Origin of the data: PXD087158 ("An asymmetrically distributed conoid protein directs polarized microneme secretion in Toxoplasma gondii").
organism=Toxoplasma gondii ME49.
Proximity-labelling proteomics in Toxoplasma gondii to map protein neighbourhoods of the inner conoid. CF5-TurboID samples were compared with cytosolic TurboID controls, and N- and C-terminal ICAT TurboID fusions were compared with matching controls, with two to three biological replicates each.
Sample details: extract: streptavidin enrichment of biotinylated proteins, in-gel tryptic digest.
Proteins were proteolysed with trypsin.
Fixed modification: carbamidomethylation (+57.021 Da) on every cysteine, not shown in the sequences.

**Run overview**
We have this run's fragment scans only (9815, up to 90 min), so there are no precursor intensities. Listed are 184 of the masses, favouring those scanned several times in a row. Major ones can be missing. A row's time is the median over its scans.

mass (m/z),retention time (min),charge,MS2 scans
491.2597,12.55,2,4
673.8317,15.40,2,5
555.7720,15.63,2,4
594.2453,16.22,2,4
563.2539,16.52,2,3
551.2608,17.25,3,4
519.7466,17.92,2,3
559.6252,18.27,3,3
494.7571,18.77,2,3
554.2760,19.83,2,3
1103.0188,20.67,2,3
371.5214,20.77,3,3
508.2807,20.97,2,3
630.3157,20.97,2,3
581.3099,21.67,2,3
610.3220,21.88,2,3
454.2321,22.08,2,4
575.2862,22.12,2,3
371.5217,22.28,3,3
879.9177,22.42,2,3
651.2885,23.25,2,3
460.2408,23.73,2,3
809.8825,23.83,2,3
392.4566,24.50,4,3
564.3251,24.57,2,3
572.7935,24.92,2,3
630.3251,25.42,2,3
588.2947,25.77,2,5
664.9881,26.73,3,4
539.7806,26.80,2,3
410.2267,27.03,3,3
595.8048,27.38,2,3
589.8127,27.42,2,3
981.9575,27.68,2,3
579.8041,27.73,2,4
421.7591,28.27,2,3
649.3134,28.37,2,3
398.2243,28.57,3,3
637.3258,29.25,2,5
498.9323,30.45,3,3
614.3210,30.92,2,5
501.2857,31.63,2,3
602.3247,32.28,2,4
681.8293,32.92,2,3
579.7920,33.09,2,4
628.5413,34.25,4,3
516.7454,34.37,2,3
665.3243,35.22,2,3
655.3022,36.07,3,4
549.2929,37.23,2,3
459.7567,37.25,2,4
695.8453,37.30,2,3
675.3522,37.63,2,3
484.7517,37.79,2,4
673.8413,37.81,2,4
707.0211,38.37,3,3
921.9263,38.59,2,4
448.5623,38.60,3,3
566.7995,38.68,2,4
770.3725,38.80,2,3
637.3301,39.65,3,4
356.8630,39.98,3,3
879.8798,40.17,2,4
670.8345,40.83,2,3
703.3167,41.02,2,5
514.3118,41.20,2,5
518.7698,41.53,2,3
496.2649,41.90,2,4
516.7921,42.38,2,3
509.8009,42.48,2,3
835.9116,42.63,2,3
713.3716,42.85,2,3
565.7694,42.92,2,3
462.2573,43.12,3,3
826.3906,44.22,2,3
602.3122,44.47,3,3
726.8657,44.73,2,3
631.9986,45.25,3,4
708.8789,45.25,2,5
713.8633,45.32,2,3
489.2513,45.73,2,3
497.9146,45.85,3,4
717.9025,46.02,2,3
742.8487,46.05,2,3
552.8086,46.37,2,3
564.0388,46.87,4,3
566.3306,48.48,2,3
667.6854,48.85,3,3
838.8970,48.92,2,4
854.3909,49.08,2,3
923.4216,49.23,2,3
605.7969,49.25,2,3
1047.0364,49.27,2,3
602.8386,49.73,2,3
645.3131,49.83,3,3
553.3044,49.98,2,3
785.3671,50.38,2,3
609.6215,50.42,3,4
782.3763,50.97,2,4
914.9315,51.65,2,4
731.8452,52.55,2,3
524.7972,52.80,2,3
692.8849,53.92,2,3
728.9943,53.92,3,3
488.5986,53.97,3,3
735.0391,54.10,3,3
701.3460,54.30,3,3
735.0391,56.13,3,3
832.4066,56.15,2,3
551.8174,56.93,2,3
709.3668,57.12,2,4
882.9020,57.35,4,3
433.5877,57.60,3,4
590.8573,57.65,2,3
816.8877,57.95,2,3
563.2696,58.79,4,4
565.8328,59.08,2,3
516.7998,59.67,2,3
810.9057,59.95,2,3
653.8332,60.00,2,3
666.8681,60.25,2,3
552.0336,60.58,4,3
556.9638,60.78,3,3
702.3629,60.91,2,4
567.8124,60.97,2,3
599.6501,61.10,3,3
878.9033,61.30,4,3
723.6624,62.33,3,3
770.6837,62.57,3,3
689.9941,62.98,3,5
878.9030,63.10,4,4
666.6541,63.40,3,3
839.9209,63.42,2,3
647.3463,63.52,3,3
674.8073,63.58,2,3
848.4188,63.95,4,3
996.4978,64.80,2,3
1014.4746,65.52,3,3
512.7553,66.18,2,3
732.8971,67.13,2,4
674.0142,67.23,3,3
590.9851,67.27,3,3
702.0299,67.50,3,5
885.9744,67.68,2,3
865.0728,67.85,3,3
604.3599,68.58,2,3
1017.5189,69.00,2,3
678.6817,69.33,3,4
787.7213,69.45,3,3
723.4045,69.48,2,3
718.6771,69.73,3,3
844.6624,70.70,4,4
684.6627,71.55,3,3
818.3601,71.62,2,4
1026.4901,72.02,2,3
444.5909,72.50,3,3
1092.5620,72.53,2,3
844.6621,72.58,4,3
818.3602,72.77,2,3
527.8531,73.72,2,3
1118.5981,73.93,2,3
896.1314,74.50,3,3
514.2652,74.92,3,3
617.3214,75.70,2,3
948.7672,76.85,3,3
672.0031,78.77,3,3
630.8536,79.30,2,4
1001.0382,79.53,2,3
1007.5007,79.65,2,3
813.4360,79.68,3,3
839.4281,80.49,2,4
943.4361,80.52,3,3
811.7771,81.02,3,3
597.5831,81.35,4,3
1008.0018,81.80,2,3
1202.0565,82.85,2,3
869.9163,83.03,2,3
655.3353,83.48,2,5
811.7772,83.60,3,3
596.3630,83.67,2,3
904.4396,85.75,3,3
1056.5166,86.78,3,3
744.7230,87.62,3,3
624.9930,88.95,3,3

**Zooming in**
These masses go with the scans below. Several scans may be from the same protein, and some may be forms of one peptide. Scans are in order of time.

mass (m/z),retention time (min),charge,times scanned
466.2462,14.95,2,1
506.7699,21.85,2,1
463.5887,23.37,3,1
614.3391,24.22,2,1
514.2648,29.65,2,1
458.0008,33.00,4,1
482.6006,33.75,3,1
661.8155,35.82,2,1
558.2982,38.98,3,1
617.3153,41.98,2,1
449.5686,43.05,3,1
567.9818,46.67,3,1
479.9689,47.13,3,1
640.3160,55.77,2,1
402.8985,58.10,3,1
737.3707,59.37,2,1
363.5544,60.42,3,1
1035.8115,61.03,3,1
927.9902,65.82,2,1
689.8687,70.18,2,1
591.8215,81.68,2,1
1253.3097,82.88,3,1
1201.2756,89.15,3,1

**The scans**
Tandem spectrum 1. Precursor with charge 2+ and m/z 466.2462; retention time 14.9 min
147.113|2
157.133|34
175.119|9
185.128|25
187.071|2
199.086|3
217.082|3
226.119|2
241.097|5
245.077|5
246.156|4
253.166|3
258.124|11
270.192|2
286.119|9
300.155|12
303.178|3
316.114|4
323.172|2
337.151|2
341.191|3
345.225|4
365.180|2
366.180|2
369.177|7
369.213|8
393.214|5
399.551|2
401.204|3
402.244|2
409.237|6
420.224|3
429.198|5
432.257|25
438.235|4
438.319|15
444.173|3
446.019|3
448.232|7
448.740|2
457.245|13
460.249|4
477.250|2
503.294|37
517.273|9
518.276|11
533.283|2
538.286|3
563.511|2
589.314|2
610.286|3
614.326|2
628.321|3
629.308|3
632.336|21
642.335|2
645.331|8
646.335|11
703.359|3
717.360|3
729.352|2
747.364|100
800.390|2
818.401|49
Assignment: LADEASVAR
Est. probability: 0.99
Close rivals: none
Source protein: Signal peptidase (TGME49_214090, S8EZH5)
Peak labels: 157.13 = a2 | 175.12 = y1 | 185.13 = b2 | 187.07 = internal-AD | 217.08 = internal-DE-CO | 245.08 = internal-DE | 246.16 = y2 | 300.16 = b3 | 316.11 = internal-ADE | 345.23 = y3 | 365.18 = y7-H2O++ | 401.20 = a4 | 429.20 = b4 | 432.26 = y4 | 457.25 = parent-H2O++ | 503.29 = y5 | 614.33 = y6-H2O | 632.34 = y6 | 729.35 = y7-H2O | 747.36 = y7 | 800.39 = y8-H2O | 818.40 = y8

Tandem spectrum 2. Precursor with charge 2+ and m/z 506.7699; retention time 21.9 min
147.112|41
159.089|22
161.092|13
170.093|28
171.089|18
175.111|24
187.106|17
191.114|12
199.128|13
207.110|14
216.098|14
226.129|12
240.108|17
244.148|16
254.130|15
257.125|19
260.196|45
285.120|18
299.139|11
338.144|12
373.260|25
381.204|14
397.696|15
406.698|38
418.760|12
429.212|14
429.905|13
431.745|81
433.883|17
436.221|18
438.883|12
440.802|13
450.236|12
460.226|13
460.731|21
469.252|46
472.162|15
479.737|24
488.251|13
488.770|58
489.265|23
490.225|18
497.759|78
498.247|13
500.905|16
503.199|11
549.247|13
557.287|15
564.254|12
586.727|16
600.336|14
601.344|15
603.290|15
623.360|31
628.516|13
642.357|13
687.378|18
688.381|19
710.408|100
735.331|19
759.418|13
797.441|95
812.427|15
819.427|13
Assignment: GGTSSSYILK
Est. probability: 0.90
Close rivals: none
Source protein: Signal peptidase (TGME49_214090, S8EZH5)
Peak labels: 147.11 = y1 | 216.10 = b3 | 260.20 = y2 | 285.12 = b4-H2O | 469.25 = y9-H2O++ | 497.76 = parent-H2O++ | 710.41 = y6 | 735.33 = b8-H2O | 797.44 = y7

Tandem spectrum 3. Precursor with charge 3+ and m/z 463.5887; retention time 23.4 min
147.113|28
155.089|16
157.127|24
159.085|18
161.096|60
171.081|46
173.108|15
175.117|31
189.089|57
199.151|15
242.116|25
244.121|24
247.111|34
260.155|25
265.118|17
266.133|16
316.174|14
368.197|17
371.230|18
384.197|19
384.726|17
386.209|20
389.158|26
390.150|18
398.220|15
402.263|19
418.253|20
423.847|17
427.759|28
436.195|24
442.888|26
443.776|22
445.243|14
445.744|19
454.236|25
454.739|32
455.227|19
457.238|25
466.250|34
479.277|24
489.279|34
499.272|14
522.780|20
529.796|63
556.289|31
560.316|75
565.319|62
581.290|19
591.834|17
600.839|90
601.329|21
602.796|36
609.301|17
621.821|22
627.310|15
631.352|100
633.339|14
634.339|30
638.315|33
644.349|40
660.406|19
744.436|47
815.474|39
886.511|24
Assignment: TSAATAAALAAADRK
Est. probability: 0.99
Close rivals: none
Source protein: Signal peptidase (TGME49_214090, S8EZH5)
Peak labels: 147.11 = y1 | 189.09 = b2 | 242.12 = b3-H2O | 479.28 = y10++ | 489.28 = y4 | 529.80 = y11++ | 560.32 = y5 | 565.32 = y12++ | 591.83 = y13-H2O++ | 600.84 = y13++ | 621.82 = b14++ | 627.31 = b8-H2O | 631.35 = y6 | 644.35 = y14++ | 744.44 = y7 | 815.47 = y8 | 886.51 = y9

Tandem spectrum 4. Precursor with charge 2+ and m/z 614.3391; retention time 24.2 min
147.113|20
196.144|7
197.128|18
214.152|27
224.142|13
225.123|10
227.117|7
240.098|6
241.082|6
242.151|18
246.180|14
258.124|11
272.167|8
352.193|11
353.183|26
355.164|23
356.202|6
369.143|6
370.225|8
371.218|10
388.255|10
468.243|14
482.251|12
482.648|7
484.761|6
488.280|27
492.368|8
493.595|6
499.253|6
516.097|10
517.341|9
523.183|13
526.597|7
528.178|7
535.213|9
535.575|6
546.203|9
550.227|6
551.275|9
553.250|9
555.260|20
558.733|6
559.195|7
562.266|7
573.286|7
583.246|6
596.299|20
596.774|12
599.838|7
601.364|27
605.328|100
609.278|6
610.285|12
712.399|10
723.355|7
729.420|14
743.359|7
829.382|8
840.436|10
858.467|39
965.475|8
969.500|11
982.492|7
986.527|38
Assignment: QLQEQLNQVK
Est. probability: 0.99
Close rivals: none
Source protein: Signal peptidase (TGME49_214090, S8EZH5)
Peak labels: 147.11 = y1 | 214.15 = a2 | 224.14 = b2-H2O | 225.12 = b2-NH3 | 242.15 = b2 | 246.18 = y2 | 352.19 = b3-H2O | 353.18 = b3-NH3 | 484.76 = y8-H2O++ | 488.28 = y4 | 499.25 = b4 | 601.36 = y5 | 605.33 = parent-H2O++ | 610.29 = b5-NH3 | 712.40 = y6-NH3 | 723.36 = b6-NH3 | 729.42 = y6 | 858.47 = y7 | 965.48 = b8-NH3 | 969.50 = y8-NH3 | 982.49 = b8 | 986.53 = y8

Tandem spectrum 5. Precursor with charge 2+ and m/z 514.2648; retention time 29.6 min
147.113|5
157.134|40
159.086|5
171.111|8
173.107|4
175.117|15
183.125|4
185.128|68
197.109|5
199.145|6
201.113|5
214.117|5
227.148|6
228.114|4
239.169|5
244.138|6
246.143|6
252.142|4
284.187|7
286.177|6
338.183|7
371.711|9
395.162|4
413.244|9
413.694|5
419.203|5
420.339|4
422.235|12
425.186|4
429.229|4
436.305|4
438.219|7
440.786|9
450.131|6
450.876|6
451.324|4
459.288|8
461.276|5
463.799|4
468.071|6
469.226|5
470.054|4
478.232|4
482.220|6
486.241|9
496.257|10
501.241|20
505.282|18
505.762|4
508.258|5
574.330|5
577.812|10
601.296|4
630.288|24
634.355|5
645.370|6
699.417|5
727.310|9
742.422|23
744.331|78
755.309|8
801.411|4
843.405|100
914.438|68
Assignment: IAVNEYYR
Est. probability: 0.99
Close rivals: none
Source protein: Signal peptidase (TGME49_214090, S8EZH5)
Peak labels: 157.13 = a2 | 171.11 = internal-AV | 175.12 = y1 | 185.13 = b2 | 214.12 = internal-VN | 338.18 = y2 | 413.69 = y6-NH3++ | 501.24 = y3 | 630.29 = y4 | 727.31 = y5-NH3 | 744.33 = y5 | 843.41 = y6 | 914.44 = y7

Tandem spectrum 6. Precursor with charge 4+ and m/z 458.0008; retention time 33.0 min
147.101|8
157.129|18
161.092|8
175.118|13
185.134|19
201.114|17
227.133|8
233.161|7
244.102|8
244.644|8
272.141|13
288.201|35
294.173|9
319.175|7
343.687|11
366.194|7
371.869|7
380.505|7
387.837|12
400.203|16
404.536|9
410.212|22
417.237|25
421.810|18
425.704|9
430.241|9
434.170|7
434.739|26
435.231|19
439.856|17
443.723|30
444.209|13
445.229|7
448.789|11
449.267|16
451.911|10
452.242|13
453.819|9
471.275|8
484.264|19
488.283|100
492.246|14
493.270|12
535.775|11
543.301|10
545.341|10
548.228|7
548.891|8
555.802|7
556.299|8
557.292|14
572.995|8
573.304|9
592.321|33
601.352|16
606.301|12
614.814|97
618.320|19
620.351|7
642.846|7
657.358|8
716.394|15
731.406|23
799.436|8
Assignment: RHPTGHLSVQDIAELR
Est. probability: 0.99
Close rivals: none
Source protein: Signal peptidase (TGME49_214090, S8EZH5)
Peak labels: 175.12 = y1 | 244.64 = y4++ | 288.20 = y2 | 294.17 = b2 | 371.87 = b10+++ | 410.21 = b11+++ | 435.23 = b8-NH3++ | 484.26 = b9-H2O++ | 488.28 = y4 | 493.27 = b9++ | 557.29 = b10++ | 606.30 = b11-NH3++ | 614.81 = b11++ | 716.39 = y6 | 799.44 = b7

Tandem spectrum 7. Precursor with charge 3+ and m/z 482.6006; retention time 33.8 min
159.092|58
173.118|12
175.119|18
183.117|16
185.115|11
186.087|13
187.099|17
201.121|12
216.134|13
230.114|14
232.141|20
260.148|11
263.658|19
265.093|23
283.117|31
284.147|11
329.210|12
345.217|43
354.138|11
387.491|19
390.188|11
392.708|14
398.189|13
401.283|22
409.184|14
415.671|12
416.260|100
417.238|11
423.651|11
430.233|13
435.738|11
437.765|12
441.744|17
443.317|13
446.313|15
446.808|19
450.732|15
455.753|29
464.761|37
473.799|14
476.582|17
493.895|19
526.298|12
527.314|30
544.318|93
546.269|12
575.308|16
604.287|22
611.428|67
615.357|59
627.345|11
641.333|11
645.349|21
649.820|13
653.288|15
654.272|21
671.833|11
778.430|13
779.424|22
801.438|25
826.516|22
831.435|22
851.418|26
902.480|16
Assignment: SKTQVTWAQALGR
Est. probability: 0.99
Close rivals: none
Source protein: Signal peptidase (TGME49_214090, S8EZH5)
Peak labels: 159.09 = b3++ | 173.12 = y3++ | 175.12 = y1 | 216.13 = b2 | 232.14 = y2 | 263.66 = b5-H2O++ | 392.71 = y7-NH3++ | 416.26 = y4 | 430.23 = internal-TQVT | 526.30 = b5-H2O | 544.32 = b5 | 615.36 = y6 | 627.35 = b6-H2O | 645.35 = b6 | 801.44 = y7 | 831.44 = b7 | 902.48 = b8

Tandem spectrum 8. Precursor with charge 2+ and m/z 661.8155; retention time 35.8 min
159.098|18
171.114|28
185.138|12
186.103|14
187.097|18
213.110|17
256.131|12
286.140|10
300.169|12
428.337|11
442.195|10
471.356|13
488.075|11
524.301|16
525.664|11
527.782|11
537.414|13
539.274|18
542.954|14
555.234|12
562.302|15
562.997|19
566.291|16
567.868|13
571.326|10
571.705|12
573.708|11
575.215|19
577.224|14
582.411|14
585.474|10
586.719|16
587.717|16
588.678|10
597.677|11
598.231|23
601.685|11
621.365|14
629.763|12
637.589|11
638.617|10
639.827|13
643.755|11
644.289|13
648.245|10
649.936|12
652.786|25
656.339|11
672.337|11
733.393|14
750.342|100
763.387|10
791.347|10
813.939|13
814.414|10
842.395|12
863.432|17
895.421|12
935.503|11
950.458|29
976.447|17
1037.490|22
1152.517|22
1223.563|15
Assignment: VADSSLPEDSFR
Est. probability: 0.99
Close rivals: none
Source protein: Peptidase M16 inactive domain-containing protein (TGME49_227948, S8G6E0)
Peak labels: 171.11 = b2 | 286.14 = b3 | 442.20 = b5-H2O | 750.34 = y6 | 863.43 = y7 | 950.46 = y8 | 1037.49 = y9 | 1152.52 = y10 | 1223.56 = y11

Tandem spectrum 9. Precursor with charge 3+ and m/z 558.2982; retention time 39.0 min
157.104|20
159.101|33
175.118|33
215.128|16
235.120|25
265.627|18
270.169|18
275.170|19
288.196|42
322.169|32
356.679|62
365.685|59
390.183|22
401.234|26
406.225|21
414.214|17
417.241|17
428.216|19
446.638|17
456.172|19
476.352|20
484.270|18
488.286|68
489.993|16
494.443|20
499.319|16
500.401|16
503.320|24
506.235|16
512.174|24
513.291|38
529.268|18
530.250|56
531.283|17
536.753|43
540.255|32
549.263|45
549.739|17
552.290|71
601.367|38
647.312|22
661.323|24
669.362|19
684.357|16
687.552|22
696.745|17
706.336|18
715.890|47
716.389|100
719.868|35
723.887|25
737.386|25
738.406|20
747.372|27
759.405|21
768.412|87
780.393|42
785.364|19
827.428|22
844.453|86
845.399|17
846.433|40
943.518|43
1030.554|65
Relative to scan 6, this peptide measures about 156.10 Da lighter. The peaks in common include scan 6's y1, y4 and y6.
Assignment: HPTGHLSVQDIAELR
Est. probability: 0.99
Close rivals: none
Source protein: Signal peptidase (TGME49_214090, S8EZH5)
Peak labels: 175.12 = y1 | 235.12 = b2 | 265.63 = b5++ | 322.17 = b6++ | 356.68 = b7-H2O++ | 365.69 = b7++ | 414.21 = y7-NH3++ | 417.24 = y3 | 428.22 = internal-QDIA | 488.29 = y4 | 530.25 = b5 | 552.29 = parent-H2O+++ | 601.37 = y5 | 669.36 = y12++ | 716.39 = y6 | 759.41 = y14-H2O++ | 768.41 = y14++ | 827.43 = y7-NH3 | 844.45 = y7 | 943.52 = y8 | 1030.55 = y9

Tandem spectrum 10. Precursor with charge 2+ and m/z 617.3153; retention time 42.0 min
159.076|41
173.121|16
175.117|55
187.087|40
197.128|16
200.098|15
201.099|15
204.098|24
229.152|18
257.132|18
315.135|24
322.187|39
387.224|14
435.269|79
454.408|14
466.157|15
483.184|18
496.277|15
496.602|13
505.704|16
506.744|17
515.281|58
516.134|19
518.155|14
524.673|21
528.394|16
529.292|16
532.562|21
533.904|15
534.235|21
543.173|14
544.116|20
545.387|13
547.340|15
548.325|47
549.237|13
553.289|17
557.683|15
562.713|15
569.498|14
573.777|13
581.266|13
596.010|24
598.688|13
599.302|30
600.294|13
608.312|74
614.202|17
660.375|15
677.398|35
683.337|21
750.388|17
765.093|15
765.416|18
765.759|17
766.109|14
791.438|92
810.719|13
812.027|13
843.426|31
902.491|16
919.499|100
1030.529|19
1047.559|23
Assignment: DAQQNEILFR
Est. probability: 0.99
Close rivals: none
Source protein: Signal peptidase (TGME49_214090, S8EZH5)
Peak labels: 159.08 = a2 | 175.12 = y1 | 315.14 = b3 | 322.19 = y2 | 387.22 = y6-H2O++ | 435.27 = y3 | 515.28 = y8-H2O++ | 608.31 = parent-H2O++ | 660.38 = y5-NH3 | 677.40 = y5 | 791.44 = y6 | 919.50 = y7 | 1030.53 = y8-NH3 | 1047.56 = y8

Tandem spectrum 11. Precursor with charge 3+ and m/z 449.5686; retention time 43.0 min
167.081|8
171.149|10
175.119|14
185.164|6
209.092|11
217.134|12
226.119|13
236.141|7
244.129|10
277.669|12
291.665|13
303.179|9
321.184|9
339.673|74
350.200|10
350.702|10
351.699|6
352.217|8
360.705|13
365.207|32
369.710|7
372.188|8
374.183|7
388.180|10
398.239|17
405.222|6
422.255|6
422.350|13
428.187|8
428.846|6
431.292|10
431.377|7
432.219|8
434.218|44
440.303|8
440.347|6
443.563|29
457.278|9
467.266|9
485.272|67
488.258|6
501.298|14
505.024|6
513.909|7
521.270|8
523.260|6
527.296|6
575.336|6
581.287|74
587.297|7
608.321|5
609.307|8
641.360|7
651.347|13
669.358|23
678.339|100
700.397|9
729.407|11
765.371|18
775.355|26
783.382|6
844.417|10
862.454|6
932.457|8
Assignment: DKGALPSPFCVR
Est. probability: 0.99
Close rivals: none
Source protein: Signal peptidase (TGME49_214090, S8EZH5)
Peak labels: 175.12 = y1 | 226.12 = b2-H2O | 244.13 = b2 | 291.67 = b6++ | 339.67 = y5++ | 372.19 = b4 | 374.18 = y6-H2O++ | 434.22 = y3 | 443.56 = parent-H2O+++ | 457.28 = a5 | 467.27 = b5-H2O | 485.27 = b5 | 488.26 = y8++ | 581.29 = y4 | 641.36 = a7 | 651.35 = b7-H2O | 669.36 = b7 | 678.34 = y5 | 765.37 = y6 | 844.42 = y7-H2O

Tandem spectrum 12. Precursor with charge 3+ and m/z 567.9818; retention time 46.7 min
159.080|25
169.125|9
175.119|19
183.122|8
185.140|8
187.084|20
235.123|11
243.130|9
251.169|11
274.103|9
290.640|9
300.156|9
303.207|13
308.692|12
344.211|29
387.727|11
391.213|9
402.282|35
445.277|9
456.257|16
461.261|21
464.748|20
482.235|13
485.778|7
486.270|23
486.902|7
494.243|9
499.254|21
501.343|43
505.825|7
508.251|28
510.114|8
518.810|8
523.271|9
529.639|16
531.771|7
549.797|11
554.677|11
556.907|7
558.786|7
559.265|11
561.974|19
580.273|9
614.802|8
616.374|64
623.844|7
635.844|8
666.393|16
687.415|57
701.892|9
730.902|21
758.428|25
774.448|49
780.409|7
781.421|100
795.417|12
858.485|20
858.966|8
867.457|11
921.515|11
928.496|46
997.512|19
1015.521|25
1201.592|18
Assignment: DAIRPIDFSADVVKR
Est. probability: 0.99
Close rivals: none
Source protein: Signal peptidase (TGME49_214090, S8EZH5)
Peak labels: 175.12 = y1 | 274.10 = internal-SAD | 300.16 = b3 | 308.69 = y5++ | 344.21 = y6++ | 387.73 = y7++ | 391.21 = b7++ | 402.28 = y3 | 456.26 = b4 | 461.26 = y8++ | 464.75 = b8++ | 499.25 = b9-H2O++ | 529.64 = y14+++ | 561.97 = parent-H2O+++ | 616.37 = y5 | 623.84 = y11++ | 666.39 = b6 | 687.42 = y6 | 701.89 = y12++ | 758.43 = y13++ | 774.45 = y7 | 781.42 = b7 | 921.52 = y8 | 928.50 = b8 | 997.51 = b9-H2O | 1015.52 = b9 | 1201.59 = b11

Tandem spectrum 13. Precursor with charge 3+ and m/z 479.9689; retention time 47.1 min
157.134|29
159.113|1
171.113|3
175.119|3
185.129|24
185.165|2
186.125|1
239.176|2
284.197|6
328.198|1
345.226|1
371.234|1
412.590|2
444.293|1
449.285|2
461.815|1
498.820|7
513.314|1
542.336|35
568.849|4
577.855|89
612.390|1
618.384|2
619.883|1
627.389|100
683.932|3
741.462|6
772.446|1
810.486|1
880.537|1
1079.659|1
Assignment: ALVASVRPSIVGLR
Est. probability: 0.99
Close rivals: none
Source protein: Signal peptidase (TGME49_214090, S8EZH5)
Peak labels: 157.13 = a2 | 171.11 = internal-VA | 175.12 = y1 | 185.13 = b2 | 284.20 = b3 | 328.20 = y3-NH3 | 345.23 = y3 | 371.23 = y7++ | 444.29 = y4 | 449.29 = y8++ | 498.82 = y9++ | 542.34 = y10++ | 568.85 = y11-H2O++ | 577.86 = y11++ | 618.38 = y12-H2O++ | 627.39 = y12++ | 683.93 = y13++ | 741.46 = y7 | 880.54 = y8-NH3

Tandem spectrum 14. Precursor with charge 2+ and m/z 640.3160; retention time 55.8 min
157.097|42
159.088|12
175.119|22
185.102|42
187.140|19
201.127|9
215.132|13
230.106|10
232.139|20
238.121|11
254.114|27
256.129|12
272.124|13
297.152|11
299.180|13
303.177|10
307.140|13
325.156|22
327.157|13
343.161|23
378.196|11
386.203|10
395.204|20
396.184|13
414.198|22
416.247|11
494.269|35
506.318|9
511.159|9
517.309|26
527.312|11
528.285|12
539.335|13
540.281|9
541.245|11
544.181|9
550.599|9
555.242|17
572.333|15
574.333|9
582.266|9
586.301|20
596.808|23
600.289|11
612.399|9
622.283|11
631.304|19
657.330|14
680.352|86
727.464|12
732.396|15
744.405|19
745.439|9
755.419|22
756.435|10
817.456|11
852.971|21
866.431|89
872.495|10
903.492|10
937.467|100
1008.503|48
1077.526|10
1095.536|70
Assignment: SPSAAWWVYGR
Est. probability: 0.99
Close rivals: none
Source protein: Signal peptidase (TGME49_214090, S8EZH5)
Peak labels: 157.10 = a2 | 175.12 = y1 | 232.14 = y2 | 254.11 = b3-H2O | 256.13 = internal-PSA | 272.12 = b3 | 343.16 = b4 | 386.20 = a5 | 395.20 = y3 | 396.18 = b5-H2O | 414.20 = b5 | 494.27 = y4 | 582.27 = b6-H2O | 631.30 = parent-H2O++ | 680.35 = y5 | 866.43 = y6 | 937.47 = y7 | 1008.50 = y8 | 1077.53 = y9-H2O | 1095.54 = y9

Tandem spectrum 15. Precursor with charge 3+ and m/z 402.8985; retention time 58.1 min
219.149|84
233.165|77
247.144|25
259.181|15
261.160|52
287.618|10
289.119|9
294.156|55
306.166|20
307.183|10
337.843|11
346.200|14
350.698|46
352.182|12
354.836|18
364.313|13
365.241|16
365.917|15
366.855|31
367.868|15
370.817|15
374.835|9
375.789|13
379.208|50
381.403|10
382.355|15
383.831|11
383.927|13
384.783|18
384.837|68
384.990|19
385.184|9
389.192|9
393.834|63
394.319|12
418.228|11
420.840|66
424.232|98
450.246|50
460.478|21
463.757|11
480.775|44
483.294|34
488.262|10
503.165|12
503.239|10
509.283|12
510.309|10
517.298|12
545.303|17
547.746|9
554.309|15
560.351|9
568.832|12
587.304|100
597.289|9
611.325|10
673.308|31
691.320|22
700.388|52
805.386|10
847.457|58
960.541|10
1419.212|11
Assignment: VFLFIHAGFR
Est. probability: 0.99
Close rivals: none
Source protein: Signal peptidase (TGME49_214090, S8EZH5)
Peak labels: 219.15 = a2 | 233.17 = internal-FL-CO | 247.14 = b2 | 261.16 = internal-FL | 294.16 = y5++ | 350.70 = y6++ | 379.21 = y3 | 424.23 = y7++ | 450.25 = y4 | 480.78 = y8++ | 554.31 = y9++ | 587.30 = y5 | 700.39 = y6 | 847.46 = y7 | 960.54 = y8

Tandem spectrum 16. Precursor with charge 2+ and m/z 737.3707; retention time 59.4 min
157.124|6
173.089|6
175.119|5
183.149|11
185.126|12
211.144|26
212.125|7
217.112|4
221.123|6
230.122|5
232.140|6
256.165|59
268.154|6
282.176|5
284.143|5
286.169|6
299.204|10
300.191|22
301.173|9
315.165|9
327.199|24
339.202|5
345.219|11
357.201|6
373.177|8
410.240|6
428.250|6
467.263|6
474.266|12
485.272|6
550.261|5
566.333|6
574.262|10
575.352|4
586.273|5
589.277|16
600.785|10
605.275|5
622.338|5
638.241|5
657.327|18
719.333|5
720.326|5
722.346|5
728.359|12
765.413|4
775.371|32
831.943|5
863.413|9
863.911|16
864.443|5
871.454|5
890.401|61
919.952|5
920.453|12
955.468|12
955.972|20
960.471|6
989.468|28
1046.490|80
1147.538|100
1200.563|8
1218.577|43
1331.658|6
Assignment: AALATGVDWDELGR
Est. probability: 0.99
Close rivals: none
Source protein: Signal peptidase (TGME49_214090, S8EZH5)
Peak labels: 175.12 = y1 | 232.14 = y2 | 256.17 = b3 | 327.20 = b4 | 410.24 = b5-H2O | 428.25 = b5 | 467.26 = b6-H2O | 474.27 = y4 | 485.27 = b6 | 566.33 = b7-H2O | 600.79 = y11-H2O++ | 657.33 = y12-H2O++ | 728.36 = parent-H2O++ | 775.37 = y6 | 890.40 = y7 | 989.47 = y8 | 1046.49 = y9 | 1147.54 = y10 | 1200.56 = y11-H2O | 1218.58 = y11 | 1331.66 = y12

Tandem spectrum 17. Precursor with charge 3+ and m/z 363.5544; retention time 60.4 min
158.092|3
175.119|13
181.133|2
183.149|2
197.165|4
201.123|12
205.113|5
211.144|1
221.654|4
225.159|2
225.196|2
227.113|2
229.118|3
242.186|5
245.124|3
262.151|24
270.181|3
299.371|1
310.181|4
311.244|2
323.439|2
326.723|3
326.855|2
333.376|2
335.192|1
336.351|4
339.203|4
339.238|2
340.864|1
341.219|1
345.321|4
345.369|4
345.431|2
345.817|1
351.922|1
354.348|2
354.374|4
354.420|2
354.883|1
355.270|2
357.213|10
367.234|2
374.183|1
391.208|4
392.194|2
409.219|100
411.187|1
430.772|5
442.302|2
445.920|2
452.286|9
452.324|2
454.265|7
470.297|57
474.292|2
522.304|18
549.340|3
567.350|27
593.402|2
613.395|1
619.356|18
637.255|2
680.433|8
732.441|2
Assignment: DLKIPLFSR
Est. probability: 0.99
Close rivals: none
Source protein: glycine--tRNA ligase (TGME49_256990, S8GBM3)
Peak labels: 158.09 = y1-NH3 | 175.12 = y1 | 183.15 = internal-IP-CO | 201.12 = a2 | 205.11 = y3++ | 211.14 = internal-IP | 229.12 = b2 | 242.19 = internal-LK | 245.12 = y2-NH3 | 262.15 = y2 | 310.18 = y5++ | 339.20 = b3-H2O | 339.24 = internal-KIP | 355.27 = internal-LKI | 357.21 = b3 | 391.21 = y3-H2O | 392.19 = y3-NH3 | 409.22 = y3 | 430.77 = y7++ | 442.30 = a4 | 452.29 = b4-H2O | 452.32 = internal-LKIP | 470.30 = b4 | 522.30 = y4 | 549.34 = b5-H2O | 567.35 = b5 | 619.36 = y5 | 680.43 = b6 | 732.44 = y6

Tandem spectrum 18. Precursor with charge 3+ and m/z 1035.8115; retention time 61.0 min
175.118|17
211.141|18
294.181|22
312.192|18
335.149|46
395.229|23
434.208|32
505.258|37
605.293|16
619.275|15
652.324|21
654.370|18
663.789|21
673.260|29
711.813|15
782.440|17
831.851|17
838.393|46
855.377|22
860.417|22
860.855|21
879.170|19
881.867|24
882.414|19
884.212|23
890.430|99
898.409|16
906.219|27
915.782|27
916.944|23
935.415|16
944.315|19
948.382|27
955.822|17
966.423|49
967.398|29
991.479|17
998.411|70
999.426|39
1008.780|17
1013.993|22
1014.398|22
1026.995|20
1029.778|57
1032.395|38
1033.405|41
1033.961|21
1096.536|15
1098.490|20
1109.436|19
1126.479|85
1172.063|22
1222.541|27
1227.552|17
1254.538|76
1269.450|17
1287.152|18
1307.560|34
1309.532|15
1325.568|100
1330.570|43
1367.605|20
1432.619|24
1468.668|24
Assignment: ETEPGKCDDPPVPLTTLQQCGEFAVCR selected as M+1
Est. probability: 0.99
Close rivals: none
Source protein: Signal peptidase (TGME49_214090, S8EZH5)
Peak labels: 175.12 = y1 | 294.18 = internal-PPV | 312.19 = internal-PLT | 335.15 = y2 | 505.26 = y4 | 652.32 = y5 | 673.26 = internal-PGKCDD | 711.81 = b13++ | 838.39 = y7 | 890.43 = y15++ | 916.94 = b17-H2O++ | 998.41 = y8 | 1032.40 = b9 | 1033.41 = b9 isotope | 1126.48 = y9 | 1254.54 = y10 | 1307.56 = b12-H2O | 1325.57 = b12 | 1468.67 = y12

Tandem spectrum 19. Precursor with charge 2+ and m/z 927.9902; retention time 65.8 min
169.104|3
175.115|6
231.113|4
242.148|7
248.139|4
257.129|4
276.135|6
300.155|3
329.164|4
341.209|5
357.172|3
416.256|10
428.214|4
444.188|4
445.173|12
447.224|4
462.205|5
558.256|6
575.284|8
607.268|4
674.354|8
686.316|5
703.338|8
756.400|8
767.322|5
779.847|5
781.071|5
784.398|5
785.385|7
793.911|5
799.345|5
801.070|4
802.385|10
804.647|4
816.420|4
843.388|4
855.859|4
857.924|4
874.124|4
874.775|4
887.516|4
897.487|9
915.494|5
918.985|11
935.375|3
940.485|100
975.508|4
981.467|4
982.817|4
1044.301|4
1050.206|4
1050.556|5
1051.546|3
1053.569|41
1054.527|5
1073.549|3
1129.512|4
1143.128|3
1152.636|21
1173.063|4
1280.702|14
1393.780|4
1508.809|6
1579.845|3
Assignment: QFADLQVLPSPQDIQR
Est. probability: 0.99
Close rivals: none
Source protein: Signal peptidase (TGME49_214090, S8EZH5)
Peak labels: 242.15 = internal-LQ | 248.14 = a2 | 276.14 = b2 | 300.16 = internal-ADL | 329.16 = b3-H2O | 428.21 = internal-ADLQ | 444.19 = b4-H2O | 445.17 = b4-NH3 | 447.22 = internal-FADL | 558.26 = b5-NH3 | 575.28 = b5 | 686.32 = b6-NH3 | 703.34 = b6 | 756.40 = y6 | 784.40 = b7-H2O | 785.39 = b7-NH3 | 897.49 = b8-H2O | 915.49 = b8 | 918.99 = parent-H2O++ | 940.49 = y8 | 1053.57 = y9 | 1152.64 = y10 | 1280.70 = y11 | 1393.78 = y12 | 1508.81 = y13 | 1579.85 = y14

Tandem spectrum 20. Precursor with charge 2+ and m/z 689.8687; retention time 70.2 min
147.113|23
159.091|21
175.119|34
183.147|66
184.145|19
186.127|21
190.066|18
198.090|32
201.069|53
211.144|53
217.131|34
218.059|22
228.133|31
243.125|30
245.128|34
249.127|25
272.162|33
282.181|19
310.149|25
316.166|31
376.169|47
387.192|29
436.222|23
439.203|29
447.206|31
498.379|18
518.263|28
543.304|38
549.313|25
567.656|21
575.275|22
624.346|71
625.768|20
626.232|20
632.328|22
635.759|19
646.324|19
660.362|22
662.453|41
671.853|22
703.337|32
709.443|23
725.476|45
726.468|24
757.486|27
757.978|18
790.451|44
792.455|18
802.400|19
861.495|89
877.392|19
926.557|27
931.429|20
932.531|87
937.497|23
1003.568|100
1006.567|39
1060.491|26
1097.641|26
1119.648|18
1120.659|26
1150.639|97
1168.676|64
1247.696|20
Assignment: MPFAAAQLGLGFR
Est. probability: 0.99
Close rivals: none
Source protein: glycine--tRNA ligase (TGME49_256990, S8GBM3)
Peak labels: 175.12 = y1 | 228.13 = internal-GLG | 316.17 = internal-PFA | 376.17 = b3 | 447.21 = b4 | 549.31 = y5 | 624.35 = y12++ | 790.45 = y7 | 861.50 = y8 | 932.53 = y9 | 1003.57 = y10 | 1150.64 = y11 | 1247.70 = y12

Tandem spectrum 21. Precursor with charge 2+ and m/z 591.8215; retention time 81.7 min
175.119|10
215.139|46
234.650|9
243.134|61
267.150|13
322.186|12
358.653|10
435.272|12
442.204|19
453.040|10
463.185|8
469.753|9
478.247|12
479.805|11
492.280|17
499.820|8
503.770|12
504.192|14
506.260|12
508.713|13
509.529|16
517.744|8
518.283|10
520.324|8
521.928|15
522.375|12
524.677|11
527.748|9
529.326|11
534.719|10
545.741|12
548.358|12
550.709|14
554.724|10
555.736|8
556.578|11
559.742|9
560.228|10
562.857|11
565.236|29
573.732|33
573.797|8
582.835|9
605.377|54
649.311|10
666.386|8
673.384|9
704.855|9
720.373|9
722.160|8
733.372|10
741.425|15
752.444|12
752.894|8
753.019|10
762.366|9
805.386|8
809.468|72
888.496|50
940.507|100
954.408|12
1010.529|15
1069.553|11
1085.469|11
Assignment: LEMGFGLLFR
Est. probability: 0.99
Close rivals: none
Source protein: Signal peptidase (TGME49_214090, S8EZH5)
Peak labels: 175.12 = y1 | 215.14 = a2 | 243.13 = b2 | 322.19 = y2 | 435.27 = y3 | 548.36 = y4 | 605.38 = y5 | 752.44 = y6 | 809.47 = y7 | 940.51 = y8 | 1069.55 = y9

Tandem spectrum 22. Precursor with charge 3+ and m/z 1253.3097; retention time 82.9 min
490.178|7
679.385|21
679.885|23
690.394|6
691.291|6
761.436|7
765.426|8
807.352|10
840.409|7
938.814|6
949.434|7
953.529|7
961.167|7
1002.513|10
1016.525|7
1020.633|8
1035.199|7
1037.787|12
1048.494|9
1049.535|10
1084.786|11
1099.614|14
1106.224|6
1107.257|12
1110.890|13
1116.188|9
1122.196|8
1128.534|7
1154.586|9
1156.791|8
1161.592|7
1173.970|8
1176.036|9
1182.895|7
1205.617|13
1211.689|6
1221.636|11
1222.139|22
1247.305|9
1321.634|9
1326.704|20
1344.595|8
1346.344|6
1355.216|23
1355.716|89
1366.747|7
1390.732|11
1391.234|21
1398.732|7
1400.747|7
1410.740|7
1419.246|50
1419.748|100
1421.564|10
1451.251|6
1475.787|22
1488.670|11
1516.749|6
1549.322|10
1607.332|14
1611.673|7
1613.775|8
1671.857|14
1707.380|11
Assignment: AVSSAEDFLGAGPLPAELESQASATPPVEGYIVATRR selected as M+1
Est. probability: 0.90
Close rivals: none
Source protein: Signal peptidase (TGME49_214090, S8EZH5)
Peak labels: 679.39 = y12++ | 679.89 = y12++ isotope | 765.43 = y14++ | 807.35 = b8 | 1016.53 = y19++ | 1048.49 = b11 | 1221.64 = y23++ | 1222.14 = y23++ isotope | 1247.31 = parent-NH3+++ | 1326.70 = y25++ | 1355.22 = y26++ | 1355.72 = y26++ isotope | 1390.73 = y27++ | 1391.23 = y27++ isotope | 1410.74 = y28-NH3++ | 1419.25 = y28++ | 1419.75 = y28++ isotope | 1475.79 = y29++ | 1549.32 = y30++

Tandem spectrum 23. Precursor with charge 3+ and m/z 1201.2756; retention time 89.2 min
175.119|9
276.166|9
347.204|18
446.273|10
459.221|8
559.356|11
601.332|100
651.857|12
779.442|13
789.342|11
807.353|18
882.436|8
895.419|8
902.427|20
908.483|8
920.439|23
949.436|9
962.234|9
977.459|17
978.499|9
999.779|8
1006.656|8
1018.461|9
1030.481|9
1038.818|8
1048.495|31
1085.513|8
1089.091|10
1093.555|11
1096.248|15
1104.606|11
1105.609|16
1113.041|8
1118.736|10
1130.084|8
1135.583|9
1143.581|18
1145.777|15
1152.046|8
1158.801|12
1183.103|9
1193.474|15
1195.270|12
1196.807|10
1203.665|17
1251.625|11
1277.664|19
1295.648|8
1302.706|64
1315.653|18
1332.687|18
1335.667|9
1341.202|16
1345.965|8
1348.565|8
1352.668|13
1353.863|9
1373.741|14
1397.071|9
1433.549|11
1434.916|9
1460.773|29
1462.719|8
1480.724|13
Assignment: AVSSAEDFLGAGPLPAELESQASATPPVEGYIVATR selected as M+1
Est. probability: 0.90
Close rivals: none
Source protein: Signal peptidase (TGME49_214090, S8EZH5)
Peak labels: 175.12 = y1 | 276.17 = y2 | 347.20 = y3 | 446.27 = y4 | 559.36 = y5 | 601.33 = y11++ | 651.86 = y12++ | 779.44 = y7 | 789.34 = b8-H2O | 807.35 = b8 | 902.43 = b9-H2O | 908.48 = y8 | 920.44 = b9 | 977.46 = b10 | 1030.48 = b11-H2O | 1048.50 = b11 | 1104.61 = y10 | 1105.61 = y10 isotope | 1143.58 = y22++ | 1195.27 = parent-NH3+++ | 1302.71 = y12 | 1315.65 = b14 | 1332.69 = y27-NH3++ | 1341.20 = y27++ | 1373.74 = y13 | 1460.77 = y14

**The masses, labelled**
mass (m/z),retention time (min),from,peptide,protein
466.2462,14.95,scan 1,LADEASVAR,Signal peptidase (S8EZH5)
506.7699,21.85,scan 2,GGTSSSYILK,Signal peptidase (S8EZH5)
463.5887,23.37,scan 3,TSAATAAALAAADRK,Signal peptidase (S8EZH5)
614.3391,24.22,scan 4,QLQEQLNQVK,Signal peptidase (S8EZH5)
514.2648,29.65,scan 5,IAVNEYYR,Signal peptidase (S8EZH5)
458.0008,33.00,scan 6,RHPTGHLSVQDIAELR,Signal peptidase (S8EZH5)
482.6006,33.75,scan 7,SKTQVTWAQALGR,Signal peptidase (S8EZH5)
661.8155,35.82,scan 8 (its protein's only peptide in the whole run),VADSSLPEDSFR,Peptidase M16 inactive domain-containing protein (S8G6E0) (rests on one peptide)
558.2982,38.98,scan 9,HPTGHLSVQDIAELR,Signal peptidase (S8EZH5)
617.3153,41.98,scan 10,DAQQNEILFR,Signal peptidase (S8EZH5)
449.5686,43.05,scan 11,DKGALPSPFCVR,Signal peptidase (S8EZH5)
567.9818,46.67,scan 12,DAIRPIDFSADVVKR,Signal peptidase (S8EZH5)
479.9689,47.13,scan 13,ALVASVRPSIVGLR,Signal peptidase (S8EZH5)
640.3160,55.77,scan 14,SPSAAWWVYGR,Signal peptidase (S8EZH5)
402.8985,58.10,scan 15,VFLFIHAGFR,Signal peptidase (S8EZH5)
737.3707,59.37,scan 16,AALATGVDWDELGR,Signal peptidase (S8EZH5)
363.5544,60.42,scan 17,DLKIPLFSR,glycine--tRNA ligase (S8GBM3)
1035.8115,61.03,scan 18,ETEPGKCDDPPVPLTTLQQCGEFAVCR selected as M+1,Signal peptidase (S8EZH5)
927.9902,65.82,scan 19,QFADLQVLPSPQDIQR,Signal peptidase (S8EZH5)
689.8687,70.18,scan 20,MPFAAAQLGLGFR,glycine--tRNA ligase (S8GBM3)
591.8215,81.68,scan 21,LEMGFGLLFR,Signal peptidase (S8EZH5)
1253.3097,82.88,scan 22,AVSSAEDFLGAGPLPAELESQASATPPVEGYIVATRR selected as M+1,Signal peptidase (S8EZH5)
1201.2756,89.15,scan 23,AVSSAEDFLGAGPLPAELESQASATPPVEGYIVATR selected as M+1,Signal peptidase (S8EZH5)

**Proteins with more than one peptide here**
- Scans 1, 2, 3, 4, 5, 6, 7, 9, 10, 11, 12, 13, 14, 15, 16, 18, 19, 21, 22 and 23: 20 peptides of Signal peptidase (TGME49_214090, S8EZH5). These scans cover residues 15-28, 42-51, 59-68, 77-88, 174-181, 192-206, 222-234, 287-323, 351-366, 532-545, 624-638, 685-694, 721-747, 755-765, 796-814, 959-968 and 1027-1042 of its 1859 residues.
- Scans 17 and 20: 2 peptides of glycine--tRNA ligase (TGME49_256990, S8GBM3). These scans cover residues 357-369 and 408-416 of its 771 residues.